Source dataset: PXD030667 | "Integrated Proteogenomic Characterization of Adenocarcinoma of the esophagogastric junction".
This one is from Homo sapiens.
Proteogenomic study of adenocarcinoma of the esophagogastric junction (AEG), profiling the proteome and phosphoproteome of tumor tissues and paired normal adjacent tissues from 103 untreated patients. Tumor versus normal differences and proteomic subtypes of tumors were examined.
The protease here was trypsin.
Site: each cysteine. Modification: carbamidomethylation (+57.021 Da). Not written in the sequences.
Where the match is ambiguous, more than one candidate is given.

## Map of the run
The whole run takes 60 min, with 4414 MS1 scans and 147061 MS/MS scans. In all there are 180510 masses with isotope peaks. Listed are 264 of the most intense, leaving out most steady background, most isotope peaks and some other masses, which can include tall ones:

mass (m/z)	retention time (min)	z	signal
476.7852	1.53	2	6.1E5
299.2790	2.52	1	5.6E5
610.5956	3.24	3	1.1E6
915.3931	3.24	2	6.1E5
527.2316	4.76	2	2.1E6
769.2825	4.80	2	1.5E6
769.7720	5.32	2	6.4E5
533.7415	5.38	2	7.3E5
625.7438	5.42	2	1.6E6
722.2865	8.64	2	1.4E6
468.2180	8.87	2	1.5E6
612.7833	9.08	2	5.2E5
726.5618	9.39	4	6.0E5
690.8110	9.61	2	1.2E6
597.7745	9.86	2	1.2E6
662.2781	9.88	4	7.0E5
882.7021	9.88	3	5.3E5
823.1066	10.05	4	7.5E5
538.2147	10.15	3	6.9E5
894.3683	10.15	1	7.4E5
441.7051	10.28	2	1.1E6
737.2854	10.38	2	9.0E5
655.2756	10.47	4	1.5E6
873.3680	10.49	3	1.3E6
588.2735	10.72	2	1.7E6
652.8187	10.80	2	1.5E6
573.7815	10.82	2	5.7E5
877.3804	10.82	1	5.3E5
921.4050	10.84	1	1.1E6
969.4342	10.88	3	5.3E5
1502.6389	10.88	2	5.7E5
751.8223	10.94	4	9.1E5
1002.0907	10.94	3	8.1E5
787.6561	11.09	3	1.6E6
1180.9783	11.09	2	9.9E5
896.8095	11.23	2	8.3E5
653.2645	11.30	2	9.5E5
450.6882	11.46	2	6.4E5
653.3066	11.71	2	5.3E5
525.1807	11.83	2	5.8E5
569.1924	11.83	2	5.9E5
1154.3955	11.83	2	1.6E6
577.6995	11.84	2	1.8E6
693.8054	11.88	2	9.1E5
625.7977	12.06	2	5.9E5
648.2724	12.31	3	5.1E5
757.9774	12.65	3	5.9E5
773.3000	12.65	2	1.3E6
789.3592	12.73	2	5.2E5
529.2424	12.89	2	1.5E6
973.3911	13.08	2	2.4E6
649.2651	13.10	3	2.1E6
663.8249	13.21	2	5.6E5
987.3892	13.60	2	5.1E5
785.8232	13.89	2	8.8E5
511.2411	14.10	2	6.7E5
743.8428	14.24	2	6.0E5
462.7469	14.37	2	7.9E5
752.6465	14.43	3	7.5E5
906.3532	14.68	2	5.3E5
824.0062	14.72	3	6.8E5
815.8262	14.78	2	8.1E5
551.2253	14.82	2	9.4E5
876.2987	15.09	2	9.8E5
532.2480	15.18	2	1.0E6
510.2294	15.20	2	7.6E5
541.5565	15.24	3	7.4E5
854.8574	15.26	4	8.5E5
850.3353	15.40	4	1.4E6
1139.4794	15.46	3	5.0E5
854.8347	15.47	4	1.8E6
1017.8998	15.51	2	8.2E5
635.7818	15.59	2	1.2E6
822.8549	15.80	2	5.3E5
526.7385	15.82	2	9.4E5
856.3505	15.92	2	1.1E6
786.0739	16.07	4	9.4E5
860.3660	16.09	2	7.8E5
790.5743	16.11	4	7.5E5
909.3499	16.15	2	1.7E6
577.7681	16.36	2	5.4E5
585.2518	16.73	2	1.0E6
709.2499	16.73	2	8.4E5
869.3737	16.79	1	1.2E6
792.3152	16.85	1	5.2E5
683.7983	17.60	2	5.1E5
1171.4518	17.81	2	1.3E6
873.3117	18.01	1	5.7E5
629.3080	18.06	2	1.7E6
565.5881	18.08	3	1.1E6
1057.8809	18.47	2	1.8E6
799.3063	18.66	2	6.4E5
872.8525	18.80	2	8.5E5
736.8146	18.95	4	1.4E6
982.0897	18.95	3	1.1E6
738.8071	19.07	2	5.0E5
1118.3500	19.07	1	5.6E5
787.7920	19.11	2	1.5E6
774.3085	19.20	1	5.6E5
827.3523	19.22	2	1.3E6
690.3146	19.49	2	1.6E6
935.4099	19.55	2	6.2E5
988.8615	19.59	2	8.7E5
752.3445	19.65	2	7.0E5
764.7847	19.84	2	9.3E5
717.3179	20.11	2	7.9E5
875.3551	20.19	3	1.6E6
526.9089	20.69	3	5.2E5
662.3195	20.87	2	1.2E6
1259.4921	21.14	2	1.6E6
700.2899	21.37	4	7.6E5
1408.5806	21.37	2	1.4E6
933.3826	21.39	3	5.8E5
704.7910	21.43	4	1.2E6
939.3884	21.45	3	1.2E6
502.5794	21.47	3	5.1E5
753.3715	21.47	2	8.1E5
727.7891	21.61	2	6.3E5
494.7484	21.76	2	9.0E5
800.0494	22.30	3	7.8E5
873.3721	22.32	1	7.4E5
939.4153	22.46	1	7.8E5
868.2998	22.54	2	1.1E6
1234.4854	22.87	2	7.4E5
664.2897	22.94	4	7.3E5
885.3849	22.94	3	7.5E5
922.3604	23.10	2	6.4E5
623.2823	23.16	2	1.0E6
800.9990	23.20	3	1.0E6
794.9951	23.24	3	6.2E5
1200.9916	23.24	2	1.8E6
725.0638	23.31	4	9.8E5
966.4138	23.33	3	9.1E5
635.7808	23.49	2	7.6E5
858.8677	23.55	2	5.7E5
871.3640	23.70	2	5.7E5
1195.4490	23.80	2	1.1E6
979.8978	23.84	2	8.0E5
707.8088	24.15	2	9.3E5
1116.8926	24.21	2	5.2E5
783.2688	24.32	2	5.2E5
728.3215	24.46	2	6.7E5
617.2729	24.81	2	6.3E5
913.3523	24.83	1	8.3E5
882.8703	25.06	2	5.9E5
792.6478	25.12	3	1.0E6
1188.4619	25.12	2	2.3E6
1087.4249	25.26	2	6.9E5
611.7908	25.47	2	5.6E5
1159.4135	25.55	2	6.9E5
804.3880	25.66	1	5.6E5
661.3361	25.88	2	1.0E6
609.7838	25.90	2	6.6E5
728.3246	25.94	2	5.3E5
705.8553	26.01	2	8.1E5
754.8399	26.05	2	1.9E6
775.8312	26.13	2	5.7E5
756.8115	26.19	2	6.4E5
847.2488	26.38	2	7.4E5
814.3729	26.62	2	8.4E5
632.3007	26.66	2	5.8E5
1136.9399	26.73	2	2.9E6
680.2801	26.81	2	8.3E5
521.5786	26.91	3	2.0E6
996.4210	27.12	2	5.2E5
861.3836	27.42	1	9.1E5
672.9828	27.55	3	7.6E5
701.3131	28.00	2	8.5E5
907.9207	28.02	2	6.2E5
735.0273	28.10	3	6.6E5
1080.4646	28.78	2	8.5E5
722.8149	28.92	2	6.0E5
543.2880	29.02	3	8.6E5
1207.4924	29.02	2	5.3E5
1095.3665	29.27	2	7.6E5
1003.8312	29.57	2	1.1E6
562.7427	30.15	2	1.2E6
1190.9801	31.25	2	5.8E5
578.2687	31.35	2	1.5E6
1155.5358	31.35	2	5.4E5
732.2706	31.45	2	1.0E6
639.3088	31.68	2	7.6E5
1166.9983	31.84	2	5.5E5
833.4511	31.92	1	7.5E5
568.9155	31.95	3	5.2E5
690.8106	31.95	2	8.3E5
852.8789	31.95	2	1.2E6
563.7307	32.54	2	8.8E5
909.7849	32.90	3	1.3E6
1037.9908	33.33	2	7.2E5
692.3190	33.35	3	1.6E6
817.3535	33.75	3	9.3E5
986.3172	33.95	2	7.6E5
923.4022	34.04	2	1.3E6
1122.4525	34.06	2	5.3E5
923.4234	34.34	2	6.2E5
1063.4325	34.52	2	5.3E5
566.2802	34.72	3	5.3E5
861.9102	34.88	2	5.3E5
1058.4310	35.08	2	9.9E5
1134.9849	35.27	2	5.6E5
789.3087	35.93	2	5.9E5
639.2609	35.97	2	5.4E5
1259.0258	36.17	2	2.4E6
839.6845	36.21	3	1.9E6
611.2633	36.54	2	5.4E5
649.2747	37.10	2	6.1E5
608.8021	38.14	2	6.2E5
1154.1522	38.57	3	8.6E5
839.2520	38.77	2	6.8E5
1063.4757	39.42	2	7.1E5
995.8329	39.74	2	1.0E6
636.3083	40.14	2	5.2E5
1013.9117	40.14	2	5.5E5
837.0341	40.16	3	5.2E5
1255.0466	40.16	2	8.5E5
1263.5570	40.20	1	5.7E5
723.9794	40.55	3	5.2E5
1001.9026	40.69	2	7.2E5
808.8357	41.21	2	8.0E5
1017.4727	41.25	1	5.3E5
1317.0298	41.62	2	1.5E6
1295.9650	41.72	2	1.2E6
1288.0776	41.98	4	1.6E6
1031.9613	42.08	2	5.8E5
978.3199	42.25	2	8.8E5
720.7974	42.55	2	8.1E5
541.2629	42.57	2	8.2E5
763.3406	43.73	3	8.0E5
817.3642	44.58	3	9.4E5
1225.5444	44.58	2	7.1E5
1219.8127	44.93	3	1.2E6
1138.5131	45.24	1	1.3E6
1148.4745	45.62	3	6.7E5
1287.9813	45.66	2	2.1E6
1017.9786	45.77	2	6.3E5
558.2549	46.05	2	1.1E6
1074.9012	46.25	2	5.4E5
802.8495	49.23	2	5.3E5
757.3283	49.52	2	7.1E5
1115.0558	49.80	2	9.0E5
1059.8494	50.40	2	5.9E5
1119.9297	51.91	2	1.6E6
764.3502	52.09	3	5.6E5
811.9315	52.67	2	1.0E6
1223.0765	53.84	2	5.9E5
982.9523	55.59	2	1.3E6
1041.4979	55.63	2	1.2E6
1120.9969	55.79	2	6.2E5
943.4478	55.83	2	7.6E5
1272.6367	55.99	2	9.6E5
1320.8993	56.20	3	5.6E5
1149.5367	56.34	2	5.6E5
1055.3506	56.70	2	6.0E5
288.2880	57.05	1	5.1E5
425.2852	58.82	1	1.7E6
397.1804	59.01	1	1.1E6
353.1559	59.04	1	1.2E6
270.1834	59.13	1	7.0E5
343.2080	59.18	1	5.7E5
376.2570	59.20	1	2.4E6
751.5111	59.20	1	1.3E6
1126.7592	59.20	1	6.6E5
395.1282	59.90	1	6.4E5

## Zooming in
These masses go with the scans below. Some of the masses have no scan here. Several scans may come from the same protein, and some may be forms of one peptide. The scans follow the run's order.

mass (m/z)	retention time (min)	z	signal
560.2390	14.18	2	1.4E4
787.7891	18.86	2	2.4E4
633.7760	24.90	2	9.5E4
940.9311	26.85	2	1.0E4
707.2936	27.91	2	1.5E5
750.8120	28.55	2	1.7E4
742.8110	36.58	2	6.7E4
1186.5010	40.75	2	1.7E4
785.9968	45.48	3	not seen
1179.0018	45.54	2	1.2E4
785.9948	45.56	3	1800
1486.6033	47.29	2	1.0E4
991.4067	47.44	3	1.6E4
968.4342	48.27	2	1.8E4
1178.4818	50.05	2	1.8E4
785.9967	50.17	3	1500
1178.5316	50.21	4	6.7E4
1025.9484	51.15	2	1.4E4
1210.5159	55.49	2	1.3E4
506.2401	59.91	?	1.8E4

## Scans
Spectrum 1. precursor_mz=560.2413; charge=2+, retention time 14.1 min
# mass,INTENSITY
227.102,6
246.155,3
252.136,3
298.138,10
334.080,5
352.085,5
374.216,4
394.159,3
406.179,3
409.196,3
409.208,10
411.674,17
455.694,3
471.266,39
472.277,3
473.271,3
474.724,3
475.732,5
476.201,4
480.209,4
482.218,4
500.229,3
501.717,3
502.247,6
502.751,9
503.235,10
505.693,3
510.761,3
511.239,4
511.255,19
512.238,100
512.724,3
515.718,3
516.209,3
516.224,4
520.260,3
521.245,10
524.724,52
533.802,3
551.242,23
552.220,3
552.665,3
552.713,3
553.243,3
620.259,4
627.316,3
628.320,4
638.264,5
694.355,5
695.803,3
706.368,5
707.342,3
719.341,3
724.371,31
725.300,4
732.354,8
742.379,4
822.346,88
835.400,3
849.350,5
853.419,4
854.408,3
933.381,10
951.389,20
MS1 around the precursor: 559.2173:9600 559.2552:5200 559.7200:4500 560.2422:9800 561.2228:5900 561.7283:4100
Best hit: APEPSS[Phospho]PGAAR - near certain
Source protein: GTP-binding protein 1 (GTPBP1, O00178)
Annotation:
m/z 227.10: internal PE
m/z 246.16: y_2
m/z 298.14: b_3
m/z 374.22: y_4
m/z 411.67: y_8^2
m/z 471.27: y_5
m/z 475.73: y_10-H3PO4^2
m/z 476.20: y_9^2
m/z 482.22: b_5
m/z 511.26: precursor-H3PO4^2
m/z 515.72: y_10-H2O^2
m/z 516.21: y_10-NH3^2
m/z 516.22: y_10-H2O^2 M+1
m/z 524.72: y_10^2
m/z 551.24: precursor-H2O^2
m/z 620.26: y_6-H2O
m/z 627.32: y_7-H3PO4
m/z 638.26: y_6
m/z 724.37: y_8-H3PO4
m/z 725.30: y_7
m/z 822.35: y_8
m/z 853.42: y_9-H3PO4
m/z 933.38: y_9-H2O
m/z 951.39: y_9

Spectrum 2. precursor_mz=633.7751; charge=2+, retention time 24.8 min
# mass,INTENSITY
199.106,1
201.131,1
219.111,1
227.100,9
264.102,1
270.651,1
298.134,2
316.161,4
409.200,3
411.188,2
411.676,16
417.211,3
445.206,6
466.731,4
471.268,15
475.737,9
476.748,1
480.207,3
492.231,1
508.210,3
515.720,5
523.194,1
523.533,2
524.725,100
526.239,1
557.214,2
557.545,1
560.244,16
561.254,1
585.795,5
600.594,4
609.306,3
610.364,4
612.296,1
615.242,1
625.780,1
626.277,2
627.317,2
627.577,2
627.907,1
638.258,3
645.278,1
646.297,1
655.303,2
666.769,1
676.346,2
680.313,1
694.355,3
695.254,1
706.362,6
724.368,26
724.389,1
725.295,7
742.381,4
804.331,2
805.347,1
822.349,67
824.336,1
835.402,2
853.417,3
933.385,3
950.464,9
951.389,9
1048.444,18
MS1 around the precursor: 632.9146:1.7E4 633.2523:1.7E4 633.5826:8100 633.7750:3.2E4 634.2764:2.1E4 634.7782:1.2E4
Against scan 1, the neutral mass is about 147.07 Da heavier. Shared peaks include that scan's y_5, y_6, y_7, y_8, y_8^2, y_9 and y_10^2. Shifted by that mass: that scan's b_3 to 445.21 (b_4 here).
Best hit: FAPEPSS[Phospho]PGAAR - very likely
Source protein: GTP-binding protein 1 (GTPBP1, O00178)
Annotation:
m/z 199.11: internal PE-CO
m/z 219.11: b_2
m/z 227.10: internal PE
m/z 270.65: y_6-H3PO4^2
m/z 316.16: b_3
m/z 411.19: internal PEPS
m/z 411.68: y_8^2
m/z 417.21: a_4
m/z 445.21: b_4
m/z 471.27: y_5
m/z 475.74: y_10-H3PO4^2
m/z 515.72: y_10-H2O^2
m/z 524.73: y_10^2
m/z 560.24: y_11^2
m/z 627.32: y_7-H3PO4
m/z 638.26: y_6
m/z 724.37: y_8-H3PO4
m/z 725.30: y_7
m/z 804.33: y_8-H2O
m/z 822.35: y_8
m/z 853.42: y_9-H3PO4
m/z 933.39: y_9-H2O
m/z 950.46: y_10-H3PO4
m/z 951.39: y_9
m/z 1048.44: y_10

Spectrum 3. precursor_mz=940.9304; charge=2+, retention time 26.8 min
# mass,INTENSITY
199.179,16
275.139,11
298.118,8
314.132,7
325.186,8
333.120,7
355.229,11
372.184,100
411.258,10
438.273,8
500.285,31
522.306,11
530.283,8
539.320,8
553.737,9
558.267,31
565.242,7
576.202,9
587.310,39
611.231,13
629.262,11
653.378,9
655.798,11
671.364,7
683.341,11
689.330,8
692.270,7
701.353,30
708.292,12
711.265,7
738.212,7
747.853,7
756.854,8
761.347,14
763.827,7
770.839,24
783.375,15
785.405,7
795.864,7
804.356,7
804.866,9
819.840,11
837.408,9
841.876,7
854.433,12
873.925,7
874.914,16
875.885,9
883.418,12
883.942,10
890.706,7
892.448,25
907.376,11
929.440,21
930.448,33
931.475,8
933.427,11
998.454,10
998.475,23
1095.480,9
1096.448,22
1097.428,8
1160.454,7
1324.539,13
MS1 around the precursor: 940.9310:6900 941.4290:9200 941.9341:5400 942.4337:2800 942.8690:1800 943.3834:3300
Best hit: LLQTTNNS[Phospho]PMNSKPQQ - near certain
Source protein: GTP-binding protein 1 (GTPBP1, O00178)
Annotation:
m/z 199.18: a_2
m/z 275.14: y_2
m/z 333.12: internal MNS
m/z 355.23: b_3
m/z 372.18: y_3
m/z 438.27: b_4-H2O
m/z 500.29: y_4
m/z 539.32: b_5-H2O
m/z 558.27: internal PMNSK
m/z 587.31: y_5
m/z 671.36: b_6
m/z 683.34: y_6-H2O
m/z 701.35: y_6
m/z 763.83: y_13^2
m/z 785.41: b_7
m/z 854.43: b_8-H3PO4
m/z 875.89: y_15-NH3^2
m/z 929.44: y_8
m/z 998.48: y_9-H3PO4
m/z 1096.45: y_9
m/z 1324.54: y_11

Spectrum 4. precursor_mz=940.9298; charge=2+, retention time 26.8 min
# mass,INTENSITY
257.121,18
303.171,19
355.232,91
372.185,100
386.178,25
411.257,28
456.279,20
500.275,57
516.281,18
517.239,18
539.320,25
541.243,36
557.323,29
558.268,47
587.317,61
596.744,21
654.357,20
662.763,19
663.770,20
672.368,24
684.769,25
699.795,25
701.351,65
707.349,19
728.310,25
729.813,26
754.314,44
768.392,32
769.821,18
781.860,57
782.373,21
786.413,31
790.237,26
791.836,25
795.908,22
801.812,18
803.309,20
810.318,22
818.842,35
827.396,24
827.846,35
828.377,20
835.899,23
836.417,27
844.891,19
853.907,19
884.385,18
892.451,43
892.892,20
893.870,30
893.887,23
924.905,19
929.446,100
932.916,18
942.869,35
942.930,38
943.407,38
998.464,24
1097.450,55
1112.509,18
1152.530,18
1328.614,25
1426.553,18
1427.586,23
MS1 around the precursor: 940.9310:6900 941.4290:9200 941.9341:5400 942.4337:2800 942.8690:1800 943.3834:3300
Same precursor as scan 3 and at about the same time. Shared peaks include scan 3's b_3, y_3, y_4, y_5, y_6 and y_8.
Best hit: LLQTTNNS[Phospho]PMNSKPQQ - near certain
Source protein: GTP-binding protein 1 (GTPBP1, O00178)
Annotation:
m/z 257.12: y_2-H2O
m/z 355.23: b_3
m/z 372.19: y_3
m/z 456.28: b_4
m/z 500.28: y_4
m/z 539.32: b_5-H2O
m/z 557.32: b_5
m/z 558.27: internal PMNSK
m/z 587.32: y_5
m/z 596.74: y_10-H2O^2
m/z 662.76: y_11^2
m/z 701.35: y_6
m/z 768.39: b_7-NH3
m/z 818.84: y_14-H2O^2
m/z 827.85: y_14^2
m/z 884.39: y_15^2
m/z 929.45: y_8
m/z 998.46: y_9-H3PO4
m/z 1112.51: y_10-H3PO4

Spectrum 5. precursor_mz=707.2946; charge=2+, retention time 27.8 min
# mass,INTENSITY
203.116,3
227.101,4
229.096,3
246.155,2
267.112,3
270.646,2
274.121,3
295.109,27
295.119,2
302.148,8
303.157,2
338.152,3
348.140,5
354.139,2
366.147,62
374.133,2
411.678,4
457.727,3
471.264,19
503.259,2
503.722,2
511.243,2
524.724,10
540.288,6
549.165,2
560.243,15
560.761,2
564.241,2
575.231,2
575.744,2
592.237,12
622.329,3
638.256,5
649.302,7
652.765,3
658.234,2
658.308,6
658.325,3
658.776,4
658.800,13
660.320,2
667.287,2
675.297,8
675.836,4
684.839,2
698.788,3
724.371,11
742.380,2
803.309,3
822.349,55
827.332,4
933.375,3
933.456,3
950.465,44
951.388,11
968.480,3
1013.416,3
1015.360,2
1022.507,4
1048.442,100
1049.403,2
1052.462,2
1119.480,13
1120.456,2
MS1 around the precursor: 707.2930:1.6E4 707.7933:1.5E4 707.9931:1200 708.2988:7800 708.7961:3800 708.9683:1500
Relative to scan 2, the neutral mass is about 147.04 Da heavier. Recurring here: scan 2's y_5, y_6, y_8, y_8^2, y_9, y_10, y_10^2 and y_11^2. Shifted by that mass: that scan's b_2 to 366.15 (b_3 here), b_4 to 592.24 (b_5 here).
Best hit: M[Oxidation]FAPEPSS[Phospho]PGAAR - near certain
Source protein: GTP-binding protein 1 (GTPBP1, O00178)
Annotation:
m/z 227.10: internal PE
m/z 246.16: y_2
m/z 267.11: a_2
m/z 270.65: y_6-H3PO4^2
m/z 295.11: b_2
m/z 302.15: b_3-CH4SO
m/z 338.15: a_3
m/z 348.14: b_3-H2O
m/z 366.15: b_3
m/z 411.68: y_8^2
m/z 471.26: y_5
m/z 524.72: y_10^2
m/z 540.29: y_6-H3PO4
m/z 560.24: y_11^2
m/z 592.24: b_5
m/z 638.26: y_6
m/z 658.31: precursor-H3PO4^2
m/z 675.30: precursor-CH4SO^2
m/z 698.79: precursor-NH3^2
m/z 724.37: y_8-H3PO4
m/z 822.35: y_8
m/z 933.38: y_9-H2O
m/z 950.47: y_10-H3PO4
m/z 951.39: y_9
m/z 1048.44: y_10
m/z 1119.48: y_11

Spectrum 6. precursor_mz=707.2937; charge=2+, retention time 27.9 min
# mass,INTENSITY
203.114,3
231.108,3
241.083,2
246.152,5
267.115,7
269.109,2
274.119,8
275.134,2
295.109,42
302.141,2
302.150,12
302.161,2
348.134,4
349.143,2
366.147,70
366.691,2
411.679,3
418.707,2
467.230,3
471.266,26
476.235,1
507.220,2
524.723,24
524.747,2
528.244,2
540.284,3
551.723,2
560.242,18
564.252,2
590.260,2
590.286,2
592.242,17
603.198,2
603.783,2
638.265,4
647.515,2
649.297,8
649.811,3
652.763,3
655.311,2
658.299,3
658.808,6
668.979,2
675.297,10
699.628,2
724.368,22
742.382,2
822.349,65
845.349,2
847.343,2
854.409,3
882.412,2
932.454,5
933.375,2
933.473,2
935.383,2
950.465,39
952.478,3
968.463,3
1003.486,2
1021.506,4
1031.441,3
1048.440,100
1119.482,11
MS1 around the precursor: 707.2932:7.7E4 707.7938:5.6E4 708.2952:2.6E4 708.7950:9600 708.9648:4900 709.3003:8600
The same precursor as scan 5 and at about the same time. Recurring here: scan 5's y_5, y_6, y_8, y_8^2, y_10, y_10^2, y_11 and y_11^2.
Best hit: M[Oxidation]FAPEPSS[Phospho]PGAAR - near certain
Source protein: GTP-binding protein 1 (GTPBP1, O00178)
Annotation:
m/z 246.15: y_2
m/z 267.12: a_2
m/z 295.11: b_2
m/z 302.15: b_3-CH4SO
m/z 348.13: b_3-H2O
m/z 366.15: b_3
m/z 411.68: y_8^2
m/z 471.27: y_5
m/z 524.72: y_10^2
m/z 528.24: b_5-CH4SO
m/z 540.28: y_6-H3PO4
m/z 551.72: y_11-NH3^2
m/z 560.24: y_11^2
m/z 592.24: b_5
m/z 638.27: y_6
m/z 658.30: precursor-H3PO4^2
m/z 675.30: precursor-CH4SO^2
m/z 724.37: y_8-H3PO4
m/z 822.35: y_8
m/z 845.35: b_8-H3PO4
m/z 933.38: y_9-H2O
m/z 950.47: y_10-H3PO4
m/z 1021.51: y_11-H3PO4
m/z 1048.44: y_10
m/z 1119.48: y_11

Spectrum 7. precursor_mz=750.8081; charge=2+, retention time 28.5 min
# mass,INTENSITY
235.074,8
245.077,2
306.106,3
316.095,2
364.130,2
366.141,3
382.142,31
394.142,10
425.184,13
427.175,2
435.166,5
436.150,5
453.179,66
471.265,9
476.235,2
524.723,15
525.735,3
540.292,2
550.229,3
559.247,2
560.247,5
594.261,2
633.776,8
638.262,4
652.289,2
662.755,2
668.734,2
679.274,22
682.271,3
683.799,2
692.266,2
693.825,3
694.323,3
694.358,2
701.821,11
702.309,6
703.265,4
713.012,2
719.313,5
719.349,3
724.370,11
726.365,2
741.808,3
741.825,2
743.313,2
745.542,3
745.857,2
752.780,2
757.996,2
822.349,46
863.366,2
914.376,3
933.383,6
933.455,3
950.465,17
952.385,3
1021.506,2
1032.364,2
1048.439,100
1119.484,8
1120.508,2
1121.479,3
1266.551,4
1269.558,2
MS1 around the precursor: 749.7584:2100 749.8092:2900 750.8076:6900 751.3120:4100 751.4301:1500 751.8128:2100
Compared with scan 5, this peptide measures about 87.03 Da heavier. The peaks in common include scan 5's y_5, y_6, y_8, y_10, y_10^2, y_11 and y_11^2. Shifted by that mass: that scan's b_2 to 382.14 (b_3 here), b_3 to 453.18 (b_4 here), b_5 to 679.27 (b_6 here).
Best hit: SM[Oxidation]FAPEPSS[Phospho]PGAAR - near certain
Source protein: GTP-binding protein 1 (GTPBP1, O00178)
Annotation:
m/z 235.07: b_2
m/z 364.13: b_3-H2O
m/z 382.14: b_3
m/z 425.18: a_4
m/z 435.17: b_4-H2O
m/z 453.18: b_4
m/z 471.27: y_5
m/z 524.72: y_10^2
m/z 540.29: y_6-H3PO4
m/z 550.23: b_5
m/z 560.25: y_11^2
m/z 633.78: y_12^2
m/z 638.26: y_6
m/z 679.27: b_6
m/z 701.82: precursor-H3PO4^2
m/z 724.37: y_8-H3PO4
m/z 741.81: precursor-H2O^2
m/z 822.35: y_8
m/z 863.37: b_8
m/z 933.38: y_9-H2O
m/z 950.47: y_10-H3PO4
m/z 1021.51: y_11-H3PO4
m/z 1048.44: y_10
m/z 1119.48: y_11
m/z 1266.55: y_12

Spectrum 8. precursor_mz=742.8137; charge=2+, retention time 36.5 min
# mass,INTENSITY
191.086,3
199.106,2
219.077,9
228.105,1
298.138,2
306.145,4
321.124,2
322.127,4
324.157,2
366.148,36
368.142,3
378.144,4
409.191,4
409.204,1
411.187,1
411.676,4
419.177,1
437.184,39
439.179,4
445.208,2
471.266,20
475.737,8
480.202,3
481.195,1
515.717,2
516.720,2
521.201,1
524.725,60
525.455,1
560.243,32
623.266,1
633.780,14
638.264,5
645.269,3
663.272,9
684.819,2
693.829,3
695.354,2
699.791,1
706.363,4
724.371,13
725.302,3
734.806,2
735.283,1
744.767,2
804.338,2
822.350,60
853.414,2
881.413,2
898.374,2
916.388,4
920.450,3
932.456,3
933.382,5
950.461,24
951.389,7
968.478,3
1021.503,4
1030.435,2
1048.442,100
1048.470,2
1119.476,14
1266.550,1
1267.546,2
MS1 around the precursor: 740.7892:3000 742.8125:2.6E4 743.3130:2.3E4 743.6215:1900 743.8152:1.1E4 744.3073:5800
Relative to scan 7, the neutral mass is about 15.99 Da lighter. Shared peaks include that scan's y_6, y_8, y_10, y_10^2, y_11, y_11^2, y_12 and y_12^2. Shifted by that mass: that scan's b_3 to 366.15, b_4 to 437.18, b_6 to 663.27.
Best hit: SMFAPEPSS[Phospho]PGAAR - near certain
Source protein: GTP-binding protein 1 (GTPBP1, O00178)
Annotation:
m/z 191.09: a_2
m/z 219.08: b_2
m/z 298.14: internal APE
m/z 306.15: internal PEP-H2O
m/z 324.16: internal PEP
m/z 366.15: b_3
m/z 409.19: a_4
m/z 411.19: internal PEPS
m/z 411.68: y_8^2
m/z 419.18: b_4-H2O
m/z 437.18: b_4
m/z 445.21: internal FAPE
m/z 471.27: y_5
m/z 475.74: y_10-H3PO4^2
m/z 515.72: y_10-H2O^2
m/z 524.73: y_10^2
m/z 560.24: y_11^2
m/z 633.78: y_12^2
m/z 638.26: y_6
m/z 645.27: b_6-H2O
m/z 663.27: b_6
m/z 693.83: precursor-H3PO4^2
m/z 724.37: y_8-H3PO4
m/z 725.30: y_7
m/z 804.34: y_8-H2O
m/z 822.35: y_8
m/z 853.41: y_9-H3PO4
m/z 916.39: b_9-H3PO4
m/z 933.38: y_9-H2O
m/z 950.46: y_10-H3PO4
m/z 951.39: y_9
m/z 1021.50: y_11-H3PO4
m/z 1030.44: y_10-H2O
m/z 1048.44: y_10
m/z 1119.48: y_11
m/z 1266.55: y_12
m/z 1267.55: y_12 M+1

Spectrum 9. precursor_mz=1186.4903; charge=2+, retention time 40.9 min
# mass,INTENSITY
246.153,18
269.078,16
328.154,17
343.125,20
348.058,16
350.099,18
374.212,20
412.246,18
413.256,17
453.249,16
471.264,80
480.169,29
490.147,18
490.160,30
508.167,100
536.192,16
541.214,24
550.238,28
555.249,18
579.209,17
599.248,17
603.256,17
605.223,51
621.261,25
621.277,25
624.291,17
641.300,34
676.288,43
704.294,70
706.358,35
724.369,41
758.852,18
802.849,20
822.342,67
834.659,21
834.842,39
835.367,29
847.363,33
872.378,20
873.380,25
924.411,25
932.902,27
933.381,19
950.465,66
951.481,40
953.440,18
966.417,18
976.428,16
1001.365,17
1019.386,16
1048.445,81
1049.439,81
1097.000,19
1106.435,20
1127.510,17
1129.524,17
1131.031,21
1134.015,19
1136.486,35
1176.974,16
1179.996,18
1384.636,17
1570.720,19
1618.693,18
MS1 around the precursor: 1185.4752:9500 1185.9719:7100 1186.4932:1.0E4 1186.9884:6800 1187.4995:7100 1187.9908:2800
Compared with scan 7, this peptide measures about 871.36 Da heavier. Shared peaks include that scan's y_5, y_8 and y_10. Shifted by that mass: scan 7's b_2 to 1106.44 (b_11 here).
Best hit: SAM[Oxidation]DSPVPASM[Oxidation]FAPEPSS[Phospho]PGAAR - very likely; alternatively SAM[Oxidation]DSPVPASM[Oxidation]FAPEPS[Phospho]SPGAAR - long shot
The fragments leave the site open.
Source protein: GTP-binding protein 1 (GTPBP1, O00178)
Annotation under the best match:
m/z 246.15: y_2
m/z 350.10: internal M[Oxidation]DS
m/z 374.21: y_4
m/z 471.26: y_5
m/z 480.17: a_5
m/z 490.16: b_5-H2O
m/z 508.17: b_5
m/z 605.22: b_6
m/z 621.26: internal PASM[Oxidation]FA
m/z 676.29: a_7
m/z 704.29: b_7
m/z 724.37: y_8-H3PO4
m/z 802.85: y_16-CH4SO^2
m/z 822.34: y_8
m/z 834.84: y_16^2
m/z 872.38: b_9
m/z 924.41: y_18-NH3^2
m/z 932.90: y_18^2
m/z 933.38: y_9-H2O
m/z 950.47: y_10-H3PO4
m/z 976.43: y_19^2
m/z 1048.45: y_10
m/z 1049.44: y_10 M+1
m/z 1106.44: b_11
m/z 1570.72: y_16-H3PO4

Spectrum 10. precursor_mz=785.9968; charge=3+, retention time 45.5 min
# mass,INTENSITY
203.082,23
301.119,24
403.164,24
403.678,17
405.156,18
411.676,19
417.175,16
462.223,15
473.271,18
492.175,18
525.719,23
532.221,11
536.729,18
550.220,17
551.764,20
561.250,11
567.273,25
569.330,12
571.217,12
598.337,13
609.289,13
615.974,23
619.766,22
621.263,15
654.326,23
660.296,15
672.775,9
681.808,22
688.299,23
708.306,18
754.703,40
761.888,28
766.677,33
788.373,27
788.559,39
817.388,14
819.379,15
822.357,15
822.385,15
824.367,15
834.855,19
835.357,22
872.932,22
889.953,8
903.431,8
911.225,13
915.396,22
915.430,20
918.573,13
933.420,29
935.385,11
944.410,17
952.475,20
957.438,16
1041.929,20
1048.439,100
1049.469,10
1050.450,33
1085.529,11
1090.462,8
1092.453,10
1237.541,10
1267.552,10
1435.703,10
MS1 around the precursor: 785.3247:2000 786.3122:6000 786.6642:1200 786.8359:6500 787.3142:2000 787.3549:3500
Compared with scan 9, this peptide measures about 16.00 Da lighter. Recurring here: that scan's y_8, y_10 and y_16^2. Moved by the same mass: scan 9's b_5 to 492.18, b_7 to 688.30.
Best hit: SAMDSPVPASM[Oxidation]FAPEPSS[Phospho]PGAAR - likely; alternatively SAMDSPVPASM[Oxidation]FAPEPS[Phospho]SPGAAR - long shot
The fragments leave the site open.
Source protein: GTP-binding protein 1 (GTPBP1, O00178)
Annotation under the best match:
m/z 403.16: y_8-NH3^2
m/z 411.68: y_8^2
m/z 492.18: b_5
m/z 571.22: b_6-H2O
m/z 688.30: b_7
m/z 822.36: y_8
m/z 834.86: y_16^2
m/z 835.36: y_16^2 M+1
m/z 1048.44: y_10
m/z 1090.46: b_11
m/z 1237.54: b_12

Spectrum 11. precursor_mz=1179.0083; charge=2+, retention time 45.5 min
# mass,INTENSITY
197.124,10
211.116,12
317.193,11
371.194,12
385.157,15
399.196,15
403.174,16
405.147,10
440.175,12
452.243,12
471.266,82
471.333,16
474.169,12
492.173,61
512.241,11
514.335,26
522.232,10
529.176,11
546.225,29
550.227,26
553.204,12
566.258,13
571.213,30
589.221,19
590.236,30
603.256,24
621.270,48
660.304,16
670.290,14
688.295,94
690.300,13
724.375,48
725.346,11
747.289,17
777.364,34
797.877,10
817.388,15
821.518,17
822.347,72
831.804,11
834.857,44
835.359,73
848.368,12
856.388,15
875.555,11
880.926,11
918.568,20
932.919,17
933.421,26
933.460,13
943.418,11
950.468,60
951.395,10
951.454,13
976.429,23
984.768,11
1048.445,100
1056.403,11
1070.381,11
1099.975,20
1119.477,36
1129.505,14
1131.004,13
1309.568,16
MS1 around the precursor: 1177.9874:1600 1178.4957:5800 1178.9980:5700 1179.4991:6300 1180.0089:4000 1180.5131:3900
Best hit: SAMDSPVPASM[Oxidation]FAPEPSS[Phospho]PGAAR at M+1 - very likely; alternatively SAMDSPVPASM[Oxidation]FAPEPS[Phospho]SPGAAR at M+1 - long shot
The fragments leave the site open.
Source protein: GTP-binding protein 1 (GTPBP1, O00178)
Annotation under the best match:
m/z 317.19: y_3
m/z 405.15: b_4
m/z 471.27: y_5
m/z 474.17: b_5-H2O
m/z 492.17: b_5
m/z 571.21: b_6-H2O
m/z 589.22: b_6
m/z 621.27: internal PASM[Oxidation]FA
m/z 660.30: a_7
m/z 670.29: b_7-H2O
m/z 688.30: b_7
m/z 724.38: y_8-H3PO4
m/z 822.35: y_8
m/z 834.86: y_16^2
m/z 835.36: y_16^2 M+1
m/z 856.39: b_9
m/z 932.92: y_18^2
m/z 933.42: y_18^2 M+1
m/z 943.42: b_10
m/z 950.47: y_10-H3PO4
m/z 951.40: y_9
m/z 976.43: y_19^2
m/z 1048.45: y_10
m/z 1119.48: y_11
m/z 1129.51: precursor-H3PO4^2

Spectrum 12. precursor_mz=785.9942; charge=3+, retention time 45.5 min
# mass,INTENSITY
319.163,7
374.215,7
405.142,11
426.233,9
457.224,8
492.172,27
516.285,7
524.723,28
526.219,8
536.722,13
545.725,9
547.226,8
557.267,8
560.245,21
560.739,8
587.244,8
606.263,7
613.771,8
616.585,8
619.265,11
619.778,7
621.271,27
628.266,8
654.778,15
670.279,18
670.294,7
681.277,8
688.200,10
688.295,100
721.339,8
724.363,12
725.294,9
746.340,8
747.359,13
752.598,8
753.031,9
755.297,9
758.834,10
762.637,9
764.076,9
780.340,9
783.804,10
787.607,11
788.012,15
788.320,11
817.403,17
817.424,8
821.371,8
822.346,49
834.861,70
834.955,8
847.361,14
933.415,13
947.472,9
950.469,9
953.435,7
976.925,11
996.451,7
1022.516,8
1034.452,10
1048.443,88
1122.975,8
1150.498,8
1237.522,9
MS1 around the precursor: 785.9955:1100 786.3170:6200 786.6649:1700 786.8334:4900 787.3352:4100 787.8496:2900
Compared with scan 9, this peptide measures about 16.01 Da lighter. The peaks in common include that scan's y_4, y_8, y_10 and y_16^2. Moved by the same mass: scan 9's b_5 to 492.17, b_7 to 688.30.
Best hit: SAMDSPVPASM[Oxidation]FAPEPSS[Phospho]PGAAR - likely; alternatively SAMDSPVPASM[Oxidation]FAPEPS[Phospho]SPGAAR - long shot
The fragments leave the site open.
Source protein: GTP-binding protein 1 (GTPBP1, O00178)
Annotation under the best match:
m/z 374.22: y_4
m/z 405.14: b_4
m/z 492.17: b_5
m/z 524.72: y_10^2
m/z 560.25: y_11^2
m/z 621.27: internal PASM[Oxidation]FA
m/z 670.29: b_7-H2O
m/z 688.30: b_7
m/z 724.36: y_8-H3PO4
m/z 725.29: y_7
m/z 822.35: y_8
m/z 834.86: y_16^2
m/z 950.47: y_10-H3PO4
m/z 1048.44: y_10
m/z 1237.52: b_12

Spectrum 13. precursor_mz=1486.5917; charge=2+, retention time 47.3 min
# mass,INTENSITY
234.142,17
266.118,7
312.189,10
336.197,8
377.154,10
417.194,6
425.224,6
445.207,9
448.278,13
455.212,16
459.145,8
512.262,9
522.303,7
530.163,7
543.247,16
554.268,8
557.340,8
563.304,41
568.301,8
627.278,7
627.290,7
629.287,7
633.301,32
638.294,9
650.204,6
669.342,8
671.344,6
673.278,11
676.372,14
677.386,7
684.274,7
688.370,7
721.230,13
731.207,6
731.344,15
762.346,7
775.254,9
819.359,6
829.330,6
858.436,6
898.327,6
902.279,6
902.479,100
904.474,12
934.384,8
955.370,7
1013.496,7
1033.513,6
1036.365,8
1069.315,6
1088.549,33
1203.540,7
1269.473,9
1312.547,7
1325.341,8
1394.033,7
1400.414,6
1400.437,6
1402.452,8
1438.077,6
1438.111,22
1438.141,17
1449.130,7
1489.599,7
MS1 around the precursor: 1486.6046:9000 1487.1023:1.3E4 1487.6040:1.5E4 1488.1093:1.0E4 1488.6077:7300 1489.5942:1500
Best hit: LHGGFDS[Phospho]DCSEDGEALNGEPELDLTSK - toss-up; alternatively LHGGFDSDCS[Phospho]EDGEALNGEPELDLTSK - long shot
The fragments leave the site open.
Source protein: GTP-binding protein 1 (GTPBP1, O00178)
Annotation under the best match:
m/z 234.14: y_2
m/z 448.28: y_4
m/z 455.21: internal PELD
m/z 512.26: b_5
m/z 563.30: y_5
m/z 568.30: internal PELDL
m/z 627.29: b_6
m/z 669.34: internal PELDLT
m/z 902.48: y_8
m/z 1013.50: y_9-H2O
m/z 1088.55: y_10
m/z 1312.55: y_25-H3PO4^2
m/z 1400.44: b_12

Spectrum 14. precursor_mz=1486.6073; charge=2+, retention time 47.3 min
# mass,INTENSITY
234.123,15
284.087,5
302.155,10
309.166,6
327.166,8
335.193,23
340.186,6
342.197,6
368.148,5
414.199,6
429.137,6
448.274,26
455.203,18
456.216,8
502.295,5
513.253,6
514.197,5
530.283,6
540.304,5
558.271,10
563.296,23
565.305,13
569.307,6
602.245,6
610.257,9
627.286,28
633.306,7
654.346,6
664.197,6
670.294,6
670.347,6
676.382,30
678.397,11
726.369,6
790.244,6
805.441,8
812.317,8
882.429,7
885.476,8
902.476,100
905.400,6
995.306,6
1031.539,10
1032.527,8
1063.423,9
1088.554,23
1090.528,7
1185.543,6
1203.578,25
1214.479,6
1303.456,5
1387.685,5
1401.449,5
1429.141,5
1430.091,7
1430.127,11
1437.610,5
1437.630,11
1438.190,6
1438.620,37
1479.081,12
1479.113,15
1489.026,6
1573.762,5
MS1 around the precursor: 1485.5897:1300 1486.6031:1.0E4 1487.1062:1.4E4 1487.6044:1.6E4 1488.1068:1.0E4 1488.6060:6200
Best hit: LHGGFDSDCS[Phospho]EDGEALNGEPELDLTSK - toss-up; alternatively LHGGFDS[Phospho]DCSEDGEALNGEPELDLTSK - long shot
The fragments leave the site open.
Source protein: GTP-binding protein 1 (GTPBP1, O00178)
Annotation under the best match:
m/z 335.19: y_3
m/z 340.19: internal PEL
m/z 414.20: internal LNGE
m/z 448.27: y_4
m/z 563.30: y_5
m/z 627.29: b_6
m/z 676.38: y_6
m/z 805.44: y_7
m/z 902.48: y_8
m/z 1031.54: y_9
m/z 1063.42: y_19-H2O^2
m/z 1088.55: y_10
m/z 1185.54: y_11-NH3
m/z 1430.09: y_26^2
m/z 1437.63: precursor-H3PO4^2

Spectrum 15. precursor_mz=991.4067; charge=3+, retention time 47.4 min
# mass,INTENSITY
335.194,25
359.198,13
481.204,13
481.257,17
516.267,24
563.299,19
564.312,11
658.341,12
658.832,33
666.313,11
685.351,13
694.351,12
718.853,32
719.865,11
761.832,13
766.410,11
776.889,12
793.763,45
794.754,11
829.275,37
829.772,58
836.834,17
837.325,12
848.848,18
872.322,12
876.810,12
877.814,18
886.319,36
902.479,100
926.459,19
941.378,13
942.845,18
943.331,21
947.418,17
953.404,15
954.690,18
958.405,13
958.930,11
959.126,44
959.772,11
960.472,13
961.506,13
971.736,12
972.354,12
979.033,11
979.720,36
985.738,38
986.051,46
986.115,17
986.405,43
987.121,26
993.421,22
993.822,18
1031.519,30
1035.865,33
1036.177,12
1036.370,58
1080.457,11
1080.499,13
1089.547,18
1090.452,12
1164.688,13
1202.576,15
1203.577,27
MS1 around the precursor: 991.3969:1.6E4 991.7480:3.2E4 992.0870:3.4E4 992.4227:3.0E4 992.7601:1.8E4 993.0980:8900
Best hit: LHGGFDS[Phospho]DCSEDGEALNGEPELDLTSK - toss-up; alternatively LHGGFDSDCS[Phospho]EDGEALNGEPELDLTSK - long shot
The fragments leave the site open.
Source protein: GTP-binding protein 1 (GTPBP1, O00178)
Annotation under the best match:
m/z 335.19: y_3
m/z 516.27: y_9^2
m/z 563.30: y_5
m/z 658.34: y_12^2
m/z 685.35: y_13-NH3^2
m/z 793.76: b_14^2
m/z 829.28: b_15^2
m/z 829.77: b_15^2 M+1
m/z 836.83: b_16-H3PO4^2
m/z 876.81: b_16-H2O^2
m/z 902.48: y_8
m/z 942.85: b_17^2
m/z 985.74: precursor-NH3^3
m/z 1031.52: y_9
m/z 1035.87: b_19^2
m/z 1036.37: b_19^2 M+1
m/z 1202.58: y_11

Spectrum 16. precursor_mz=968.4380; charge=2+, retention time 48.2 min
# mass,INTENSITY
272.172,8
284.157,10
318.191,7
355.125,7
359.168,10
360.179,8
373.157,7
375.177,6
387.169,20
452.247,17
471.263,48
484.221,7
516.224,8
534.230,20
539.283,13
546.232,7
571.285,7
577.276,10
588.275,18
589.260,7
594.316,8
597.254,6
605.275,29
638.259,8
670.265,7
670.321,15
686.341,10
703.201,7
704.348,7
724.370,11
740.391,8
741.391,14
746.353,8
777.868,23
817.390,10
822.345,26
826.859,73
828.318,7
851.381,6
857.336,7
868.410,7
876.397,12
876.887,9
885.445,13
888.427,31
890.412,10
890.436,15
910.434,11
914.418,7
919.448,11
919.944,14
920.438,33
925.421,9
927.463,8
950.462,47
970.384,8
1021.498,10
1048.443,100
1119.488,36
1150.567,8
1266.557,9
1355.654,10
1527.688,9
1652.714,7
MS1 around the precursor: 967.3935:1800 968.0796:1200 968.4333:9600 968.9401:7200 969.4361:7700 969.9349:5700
Against scan 8, the neutral mass is about 451.25 Da heavier. Recurring here: that scan's y_5, y_6, y_8, y_10, y_11 and y_12. Moved by the same mass: scan 8's b_2 to 670.32 (b_7 here), b_3 to 817.39 (b_8 here), b_4 to 888.43 (b_9 here).
Best hit: SPVPASMFAPEPSS[Phospho]PGAAR - very likely; alternatively SPVPASMFAPEPS[Phospho]SPGAAR - long shot
The fragments leave the site open.
Source protein: GTP-binding protein 1 (GTPBP1, O00178)
Annotation under the best match:
m/z 284.16: b_3
m/z 387.17: internal PASM
m/z 452.25: b_5
m/z 471.26: y_5
m/z 516.22: y_10-NH3^2
m/z 539.28: b_6
m/z 605.28: internal PASMFA
m/z 638.26: y_6
m/z 670.32: b_7
m/z 724.37: y_8-H3PO4
m/z 777.87: y_16-H3PO4^2
m/z 817.39: b_8
m/z 822.35: y_8
m/z 826.86: y_16^2
m/z 876.40: y_17^2
m/z 888.43: b_9
m/z 919.45: precursor-H3PO4^2
m/z 919.94: precursor-H3PO4^2 M+1
m/z 950.46: y_10-H3PO4
m/z 1021.50: y_11-H3PO4
m/z 1048.44: y_10
m/z 1119.49: y_11
m/z 1266.56: y_12
m/z 1652.71: y_16

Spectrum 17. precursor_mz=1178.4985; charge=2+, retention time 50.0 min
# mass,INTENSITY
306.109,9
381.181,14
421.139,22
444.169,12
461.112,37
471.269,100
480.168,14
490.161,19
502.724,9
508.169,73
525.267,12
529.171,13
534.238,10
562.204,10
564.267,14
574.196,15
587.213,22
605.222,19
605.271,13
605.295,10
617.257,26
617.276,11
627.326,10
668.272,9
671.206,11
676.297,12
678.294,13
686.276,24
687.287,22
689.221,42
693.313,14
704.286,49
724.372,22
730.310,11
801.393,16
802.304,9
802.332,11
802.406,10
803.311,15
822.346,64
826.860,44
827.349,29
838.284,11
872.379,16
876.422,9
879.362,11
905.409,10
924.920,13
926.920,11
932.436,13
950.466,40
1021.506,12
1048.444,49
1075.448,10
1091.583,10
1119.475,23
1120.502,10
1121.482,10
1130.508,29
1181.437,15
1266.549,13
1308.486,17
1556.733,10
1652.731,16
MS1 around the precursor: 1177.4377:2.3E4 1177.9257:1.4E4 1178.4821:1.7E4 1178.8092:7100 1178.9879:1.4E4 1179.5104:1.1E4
Against scan 9, the neutral mass is about 15.98 Da lighter. Shared peaks include scan 9's b_5, b_6, b_7, b_9, y_5, y_8 and y_10. Moved by the same mass, divided by the ion's charge: scan 9's y_16^2 to 826.86, y_18^2 to 924.92.
Best hit: SAM[Oxidation]DSPVPASMFAPEPSS[Phospho]PGAAR - very likely; alternatively SAM[Oxidation]DSPVPASMFAPEPS[Phospho]SPGAAR - long shot
The fragments leave the site open.
Source protein: GTP-binding protein 1 (GTPBP1, O00178)
Annotation under the best match:
m/z 306.11: b_3
m/z 421.14: b_4
m/z 444.17: b_5-CH4SO
m/z 471.27: y_5
m/z 490.16: b_5-H2O
m/z 508.17: b_5
m/z 534.24: internal PASMF
m/z 587.21: b_6-H2O
m/z 605.22: b_6
m/z 605.27: internal PASMFA
m/z 627.33: y_7-H3PO4
m/z 676.30: a_7
m/z 686.28: b_7-H2O
m/z 704.29: b_7
m/z 724.37: y_8-H3PO4
m/z 822.35: y_8
m/z 826.86: y_16^2
m/z 872.38: b_9
m/z 924.92: y_18^2
m/z 950.47: y_10-H3PO4
m/z 1021.51: y_11-H3PO4
m/z 1048.44: y_10
m/z 1119.48: y_11
m/z 1266.55: y_12
m/z 1652.73: y_16

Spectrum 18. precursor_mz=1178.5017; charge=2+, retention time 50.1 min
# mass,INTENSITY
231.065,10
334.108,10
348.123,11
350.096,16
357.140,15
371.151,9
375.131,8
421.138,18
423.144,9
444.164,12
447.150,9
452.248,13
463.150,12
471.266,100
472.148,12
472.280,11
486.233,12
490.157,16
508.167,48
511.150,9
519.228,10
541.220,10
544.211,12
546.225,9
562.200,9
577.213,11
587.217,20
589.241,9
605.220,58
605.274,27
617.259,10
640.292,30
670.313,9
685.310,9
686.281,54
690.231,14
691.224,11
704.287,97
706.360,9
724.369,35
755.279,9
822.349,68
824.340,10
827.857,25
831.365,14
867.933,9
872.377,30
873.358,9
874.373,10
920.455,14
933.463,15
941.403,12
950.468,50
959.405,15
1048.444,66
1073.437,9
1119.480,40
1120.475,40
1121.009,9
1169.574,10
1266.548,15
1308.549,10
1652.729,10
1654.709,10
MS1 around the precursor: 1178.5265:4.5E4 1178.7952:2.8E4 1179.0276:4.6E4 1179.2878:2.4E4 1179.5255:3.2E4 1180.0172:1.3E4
The same precursor as scan 17 and at about the same time. The peaks in common include scan 17's b_7, b_9, y_5, y_8, y_10, y_11, y_12 and y_16.
Best hit: SAM[Oxidation]DSPVPASMFAPEPSS[Phospho]PGAAR - very likely; alternatively SAM[Oxidation]DSPVPASMFAPEPS[Phospho]SPGAAR - long shot
The fragments leave the site open.
Source protein: GTP-binding protein 1 (GTPBP1, O00178)
Annotation under the best match:
m/z 334.11: internal AM[Oxidation]D
m/z 357.14: b_4-CH4SO
m/z 421.14: b_4
m/z 447.15: internal M[Oxidation]DSP
m/z 452.25: internal PVPAS
m/z 471.27: y_5
m/z 490.16: b_5-H2O
m/z 508.17: b_5
m/z 541.22: b_6-CH4SO
m/z 587.22: b_6-H2O
m/z 605.22: b_6
m/z 605.27: internal PASMFA
m/z 640.29: b_7-CH4SO
m/z 686.28: b_7-H2O
m/z 704.29: b_7
m/z 724.37: y_8-H3PO4
m/z 822.35: y_8
m/z 872.38: b_9
m/z 941.40: b_10-H2O
m/z 950.47: y_10-H3PO4
m/z 959.41: b_10
m/z 1048.44: y_10
m/z 1119.48: y_11
m/z 1120.48: y_11 M+1
m/z 1266.55: y_12
m/z 1308.55: b_13
m/z 1652.73: y_16

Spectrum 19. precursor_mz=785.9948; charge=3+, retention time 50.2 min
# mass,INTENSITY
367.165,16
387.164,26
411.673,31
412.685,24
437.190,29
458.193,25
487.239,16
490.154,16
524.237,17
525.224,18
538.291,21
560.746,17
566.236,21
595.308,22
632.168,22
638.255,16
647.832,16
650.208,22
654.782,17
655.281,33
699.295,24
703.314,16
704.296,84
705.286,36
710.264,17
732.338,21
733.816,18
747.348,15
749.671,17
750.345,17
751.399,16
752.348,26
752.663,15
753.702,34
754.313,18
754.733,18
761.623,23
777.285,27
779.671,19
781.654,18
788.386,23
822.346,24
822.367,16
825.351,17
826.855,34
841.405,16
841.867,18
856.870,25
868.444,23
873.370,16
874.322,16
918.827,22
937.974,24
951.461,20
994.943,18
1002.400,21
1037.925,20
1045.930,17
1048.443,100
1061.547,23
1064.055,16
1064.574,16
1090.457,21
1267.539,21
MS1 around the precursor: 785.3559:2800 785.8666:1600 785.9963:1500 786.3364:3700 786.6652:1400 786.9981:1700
The same neutral mass as scan 17, in a different charge state and at about the same time. The peaks in common include scan 17's b_7, y_8, y_10 and y_16^2.
Best hit: SAM[Oxidation]DSPVPASMFAPEPSS[Phospho]PGAAR - likely; alternatively SAM[Oxidation]DSPVPASMFAPEPS[Phospho]SPGAAR - long shot
The fragments leave the site open.
Source protein: GTP-binding protein 1 (GTPBP1, O00178)
Annotation under the best match:
m/z 387.16: internal PASM
m/z 411.67: y_8^2
m/z 490.15: b_5-H2O
m/z 638.26: y_6
m/z 699.30: y_13^2
m/z 704.30: b_7
m/z 733.82: y_14-H2O^2
m/z 822.35: y_8
m/z 826.86: y_16^2
m/z 1048.44: y_10
m/z 1090.46: b_11

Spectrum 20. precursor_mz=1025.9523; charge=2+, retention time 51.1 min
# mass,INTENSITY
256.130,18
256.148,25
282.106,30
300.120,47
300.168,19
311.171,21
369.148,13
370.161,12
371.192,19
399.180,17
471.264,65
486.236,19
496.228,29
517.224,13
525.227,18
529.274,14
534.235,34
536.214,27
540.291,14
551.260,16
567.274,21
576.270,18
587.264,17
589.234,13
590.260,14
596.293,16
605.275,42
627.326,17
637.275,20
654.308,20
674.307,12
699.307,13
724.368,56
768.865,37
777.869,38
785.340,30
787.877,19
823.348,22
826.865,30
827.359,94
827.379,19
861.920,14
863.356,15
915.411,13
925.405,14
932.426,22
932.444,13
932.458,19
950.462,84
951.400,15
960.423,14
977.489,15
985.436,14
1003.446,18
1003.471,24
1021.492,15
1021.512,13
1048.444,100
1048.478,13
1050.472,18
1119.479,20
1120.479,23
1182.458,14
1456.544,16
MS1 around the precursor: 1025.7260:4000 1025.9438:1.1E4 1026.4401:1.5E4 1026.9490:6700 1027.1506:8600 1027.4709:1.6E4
Against scan 16, this peptide measures about 115.03 Da heavier. Recurring here: that scan's y_5, y_10, y_11 and y_16^2. Moved by the same mass: that scan's b_3 to 399.18 (b_4 here), b_5 to 567.27 (b_6 here), b_6 to 654.31 (b_7 here), b_7 to 785.34 (b_8 here), b_8 to 932.43 (b_9 here).
Best hit: DSPVPASMFAPEPSS[Phospho]PGAAR - very likely; alternatively DSPVPASMFAPEPS[Phospho]SPGAAR - long shot
The fragments leave the site open.
Source protein: GTP-binding protein 1 (GTPBP1, O00178)
Annotation under the best match:
m/z 256.13: internal PAS
m/z 282.11: b_3-H2O
m/z 300.12: b_3
m/z 300.17: y_3-NH3
m/z 371.19: a_4
m/z 399.18: b_4
m/z 471.26: y_5
m/z 534.24: internal PASMF
m/z 540.29: y_6-H3PO4
m/z 567.27: b_6
m/z 605.28: internal PASMFA
m/z 627.33: y_7-H3PO4
m/z 654.31: b_7
m/z 699.31: y_13^2
m/z 724.37: y_8-H3PO4
m/z 777.87: y_16-H3PO4^2
m/z 785.34: b_8
m/z 826.87: y_16^2
m/z 932.43: b_9
m/z 950.46: y_10-H3PO4
m/z 951.40: y_9
m/z 985.44: b_10-H2O
m/z 1003.45: b_10
m/z 1021.51: y_11-H3PO4
m/z 1048.44: y_10
m/z 1119.48: y_11
m/z 1120.48: y_11 M+1

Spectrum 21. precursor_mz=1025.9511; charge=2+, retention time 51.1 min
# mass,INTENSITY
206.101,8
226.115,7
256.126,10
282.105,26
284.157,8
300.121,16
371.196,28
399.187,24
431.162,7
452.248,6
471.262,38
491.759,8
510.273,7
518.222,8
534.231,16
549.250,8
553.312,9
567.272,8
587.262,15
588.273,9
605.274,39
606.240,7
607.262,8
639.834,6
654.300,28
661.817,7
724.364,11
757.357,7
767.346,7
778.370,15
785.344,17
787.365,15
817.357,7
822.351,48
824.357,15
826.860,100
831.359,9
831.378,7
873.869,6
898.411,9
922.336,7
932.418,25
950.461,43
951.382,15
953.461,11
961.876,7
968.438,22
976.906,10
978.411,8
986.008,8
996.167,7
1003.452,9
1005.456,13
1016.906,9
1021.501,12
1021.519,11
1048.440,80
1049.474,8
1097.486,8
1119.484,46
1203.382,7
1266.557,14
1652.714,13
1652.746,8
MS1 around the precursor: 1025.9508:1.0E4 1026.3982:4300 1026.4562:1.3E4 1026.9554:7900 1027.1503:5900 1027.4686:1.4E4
Same precursor as scan 20 and at about the same time. The peaks in common include that scan's b_8, b_9, b_10, y_5, y_9, y_10, y_11 and y_16^2.
Best hit: DSPVPASMFAPEPSS[Phospho]PGAAR - very likely; alternatively DSPVPASMFAPEPS[Phospho]SPGAAR - long shot
The fragments leave the site open.
Source protein: GTP-binding protein 1 (GTPBP1, O00178)
Annotation under the best match:
m/z 282.11: b_3-H2O
m/z 300.12: b_3
m/z 399.19: b_4
m/z 452.25: internal PVPAS
m/z 471.26: y_5
m/z 567.27: b_6
m/z 605.27: internal PASMFA
m/z 654.30: b_7
m/z 724.36: y_8-H3PO4
m/z 757.36: a_8
m/z 767.35: b_8-H2O
m/z 785.34: b_8
m/z 822.35: y_8
m/z 826.86: y_16^2
m/z 932.42: b_9
m/z 950.46: y_10-H3PO4
m/z 951.38: y_9
m/z 968.44: y_19^2
m/z 1003.45: b_10
m/z 1021.50: y_11-H3PO4
m/z 1048.44: y_10
m/z 1119.48: y_11
m/z 1266.56: y_12
m/z 1652.71: y_16

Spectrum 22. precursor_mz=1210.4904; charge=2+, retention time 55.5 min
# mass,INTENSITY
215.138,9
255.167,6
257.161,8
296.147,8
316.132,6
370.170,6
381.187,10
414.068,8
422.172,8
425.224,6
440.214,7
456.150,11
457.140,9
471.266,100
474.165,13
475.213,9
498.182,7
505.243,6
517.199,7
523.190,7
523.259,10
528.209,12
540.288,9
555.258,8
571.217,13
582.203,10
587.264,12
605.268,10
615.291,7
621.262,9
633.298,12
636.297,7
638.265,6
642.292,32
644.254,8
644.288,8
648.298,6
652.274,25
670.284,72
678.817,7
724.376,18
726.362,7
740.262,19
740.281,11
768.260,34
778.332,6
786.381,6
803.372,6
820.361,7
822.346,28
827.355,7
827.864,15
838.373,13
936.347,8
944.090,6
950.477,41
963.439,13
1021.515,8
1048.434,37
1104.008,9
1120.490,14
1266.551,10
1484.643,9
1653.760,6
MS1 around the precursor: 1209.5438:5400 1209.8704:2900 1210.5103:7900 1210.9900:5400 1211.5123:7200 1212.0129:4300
Compared with scan 9, the neutral mass is about 48.00 Da heavier. The peaks in common include scan 9's y_5, y_8 and y_10.
Best hit: SAMDS[Phospho]PVPASMFAPEPSS[Phospho]PGAAR - toss-up; alternatively S[Phospho]AMDSPVPASMFAPEPSS[Phospho]PGAAR - toss-up
The fragments leave the site open.
Source protein: GTP-binding protein 1 (GTPBP1, O00178)
Annotation under the best match:
m/z 471.27: y_5
m/z 474.17: b_5-H3PO4
m/z 540.29: y_6-H3PO4
m/z 571.22: b_6-H3PO4
m/z 638.27: y_6
m/z 670.28: b_7-H3PO4
m/z 724.38: y_8-H3PO4
m/z 740.26: a_7
m/z 768.26: b_7
m/z 778.33: y_15^2
m/z 822.35: y_8
m/z 838.37: b_9-H3PO4
m/z 936.35: b_9
m/z 950.48: y_10-H3PO4
m/z 1021.52: y_11-H3PO4
m/z 1048.43: y_10
m/z 1266.55: y_12
m/z 1484.64: y_14

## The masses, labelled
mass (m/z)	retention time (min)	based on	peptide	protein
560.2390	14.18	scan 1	APEPSS[Phospho]PGAAR	GTPBP1
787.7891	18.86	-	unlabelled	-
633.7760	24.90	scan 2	FAPEPSS[Phospho]PGAAR	GTPBP1
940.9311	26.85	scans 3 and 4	LLQTTNNS[Phospho]PMNSKPQQ	GTPBP1
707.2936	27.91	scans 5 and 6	M[Oxidation]FAPEPSS[Phospho]PGAAR	GTPBP1
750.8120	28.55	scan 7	SM[Oxidation]FAPEPSS[Phospho]PGAAR	GTPBP1
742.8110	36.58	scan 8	SMFAPEPSS[Phospho]PGAAR	GTPBP1
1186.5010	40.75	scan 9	SAM[Oxidation]DSPVPASM[Oxidation]FAPEPSS[Phospho]PGAAR (site uncertain)	GTPBP1
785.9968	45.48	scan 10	SAMDSPVPASM[Oxidation]FAPEPSS[Phospho]PGAAR (site uncertain)	GTPBP1
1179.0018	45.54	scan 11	SAMDSPVPASM[Oxidation]FAPEPSS[Phospho]PGAAR at M+1 (site uncertain)	GTPBP1
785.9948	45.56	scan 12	SAMDSPVPASM[Oxidation]FAPEPSS[Phospho]PGAAR (site uncertain)	GTPBP1
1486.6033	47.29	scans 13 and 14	LHGGFDS[Phospho]DCSEDGEALNGEPELDLTSK (site uncertain)	GTPBP1
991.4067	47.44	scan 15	LHGGFDS[Phospho]DCSEDGEALNGEPELDLTSK (site uncertain)	GTPBP1
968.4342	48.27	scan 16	SPVPASMFAPEPSS[Phospho]PGAAR (site uncertain)	GTPBP1
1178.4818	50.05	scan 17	SAM[Oxidation]DSPVPASMFAPEPSS[Phospho]PGAAR (site uncertain)	GTPBP1
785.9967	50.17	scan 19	SAM[Oxidation]DSPVPASMFAPEPSS[Phospho]PGAAR (site uncertain)	GTPBP1
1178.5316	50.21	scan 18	SAM[Oxidation]DSPVPASMFAPEPSS[Phospho]PGAAR (site uncertain)	GTPBP1
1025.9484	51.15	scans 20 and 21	DSPVPASMFAPEPSS[Phospho]PGAAR (site uncertain)	GTPBP1
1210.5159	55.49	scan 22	SAMDS[Phospho]PVPASMFAPEPSS[Phospho]PGAAR (site uncertain)	GTPBP1
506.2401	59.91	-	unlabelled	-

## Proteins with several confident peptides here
- Scans 1, 2, 3, 4, 5, 6, 7, 8, 9, 10, 11, 12, 13, 14, 15, 16, 17, 18, 19, 20, 21 and 22: 9 peptides of GTP-binding protein 1 (GTPBP1, O00178). These scans cover residues 8-30, 38-64 and 573-588 of its 669 residues.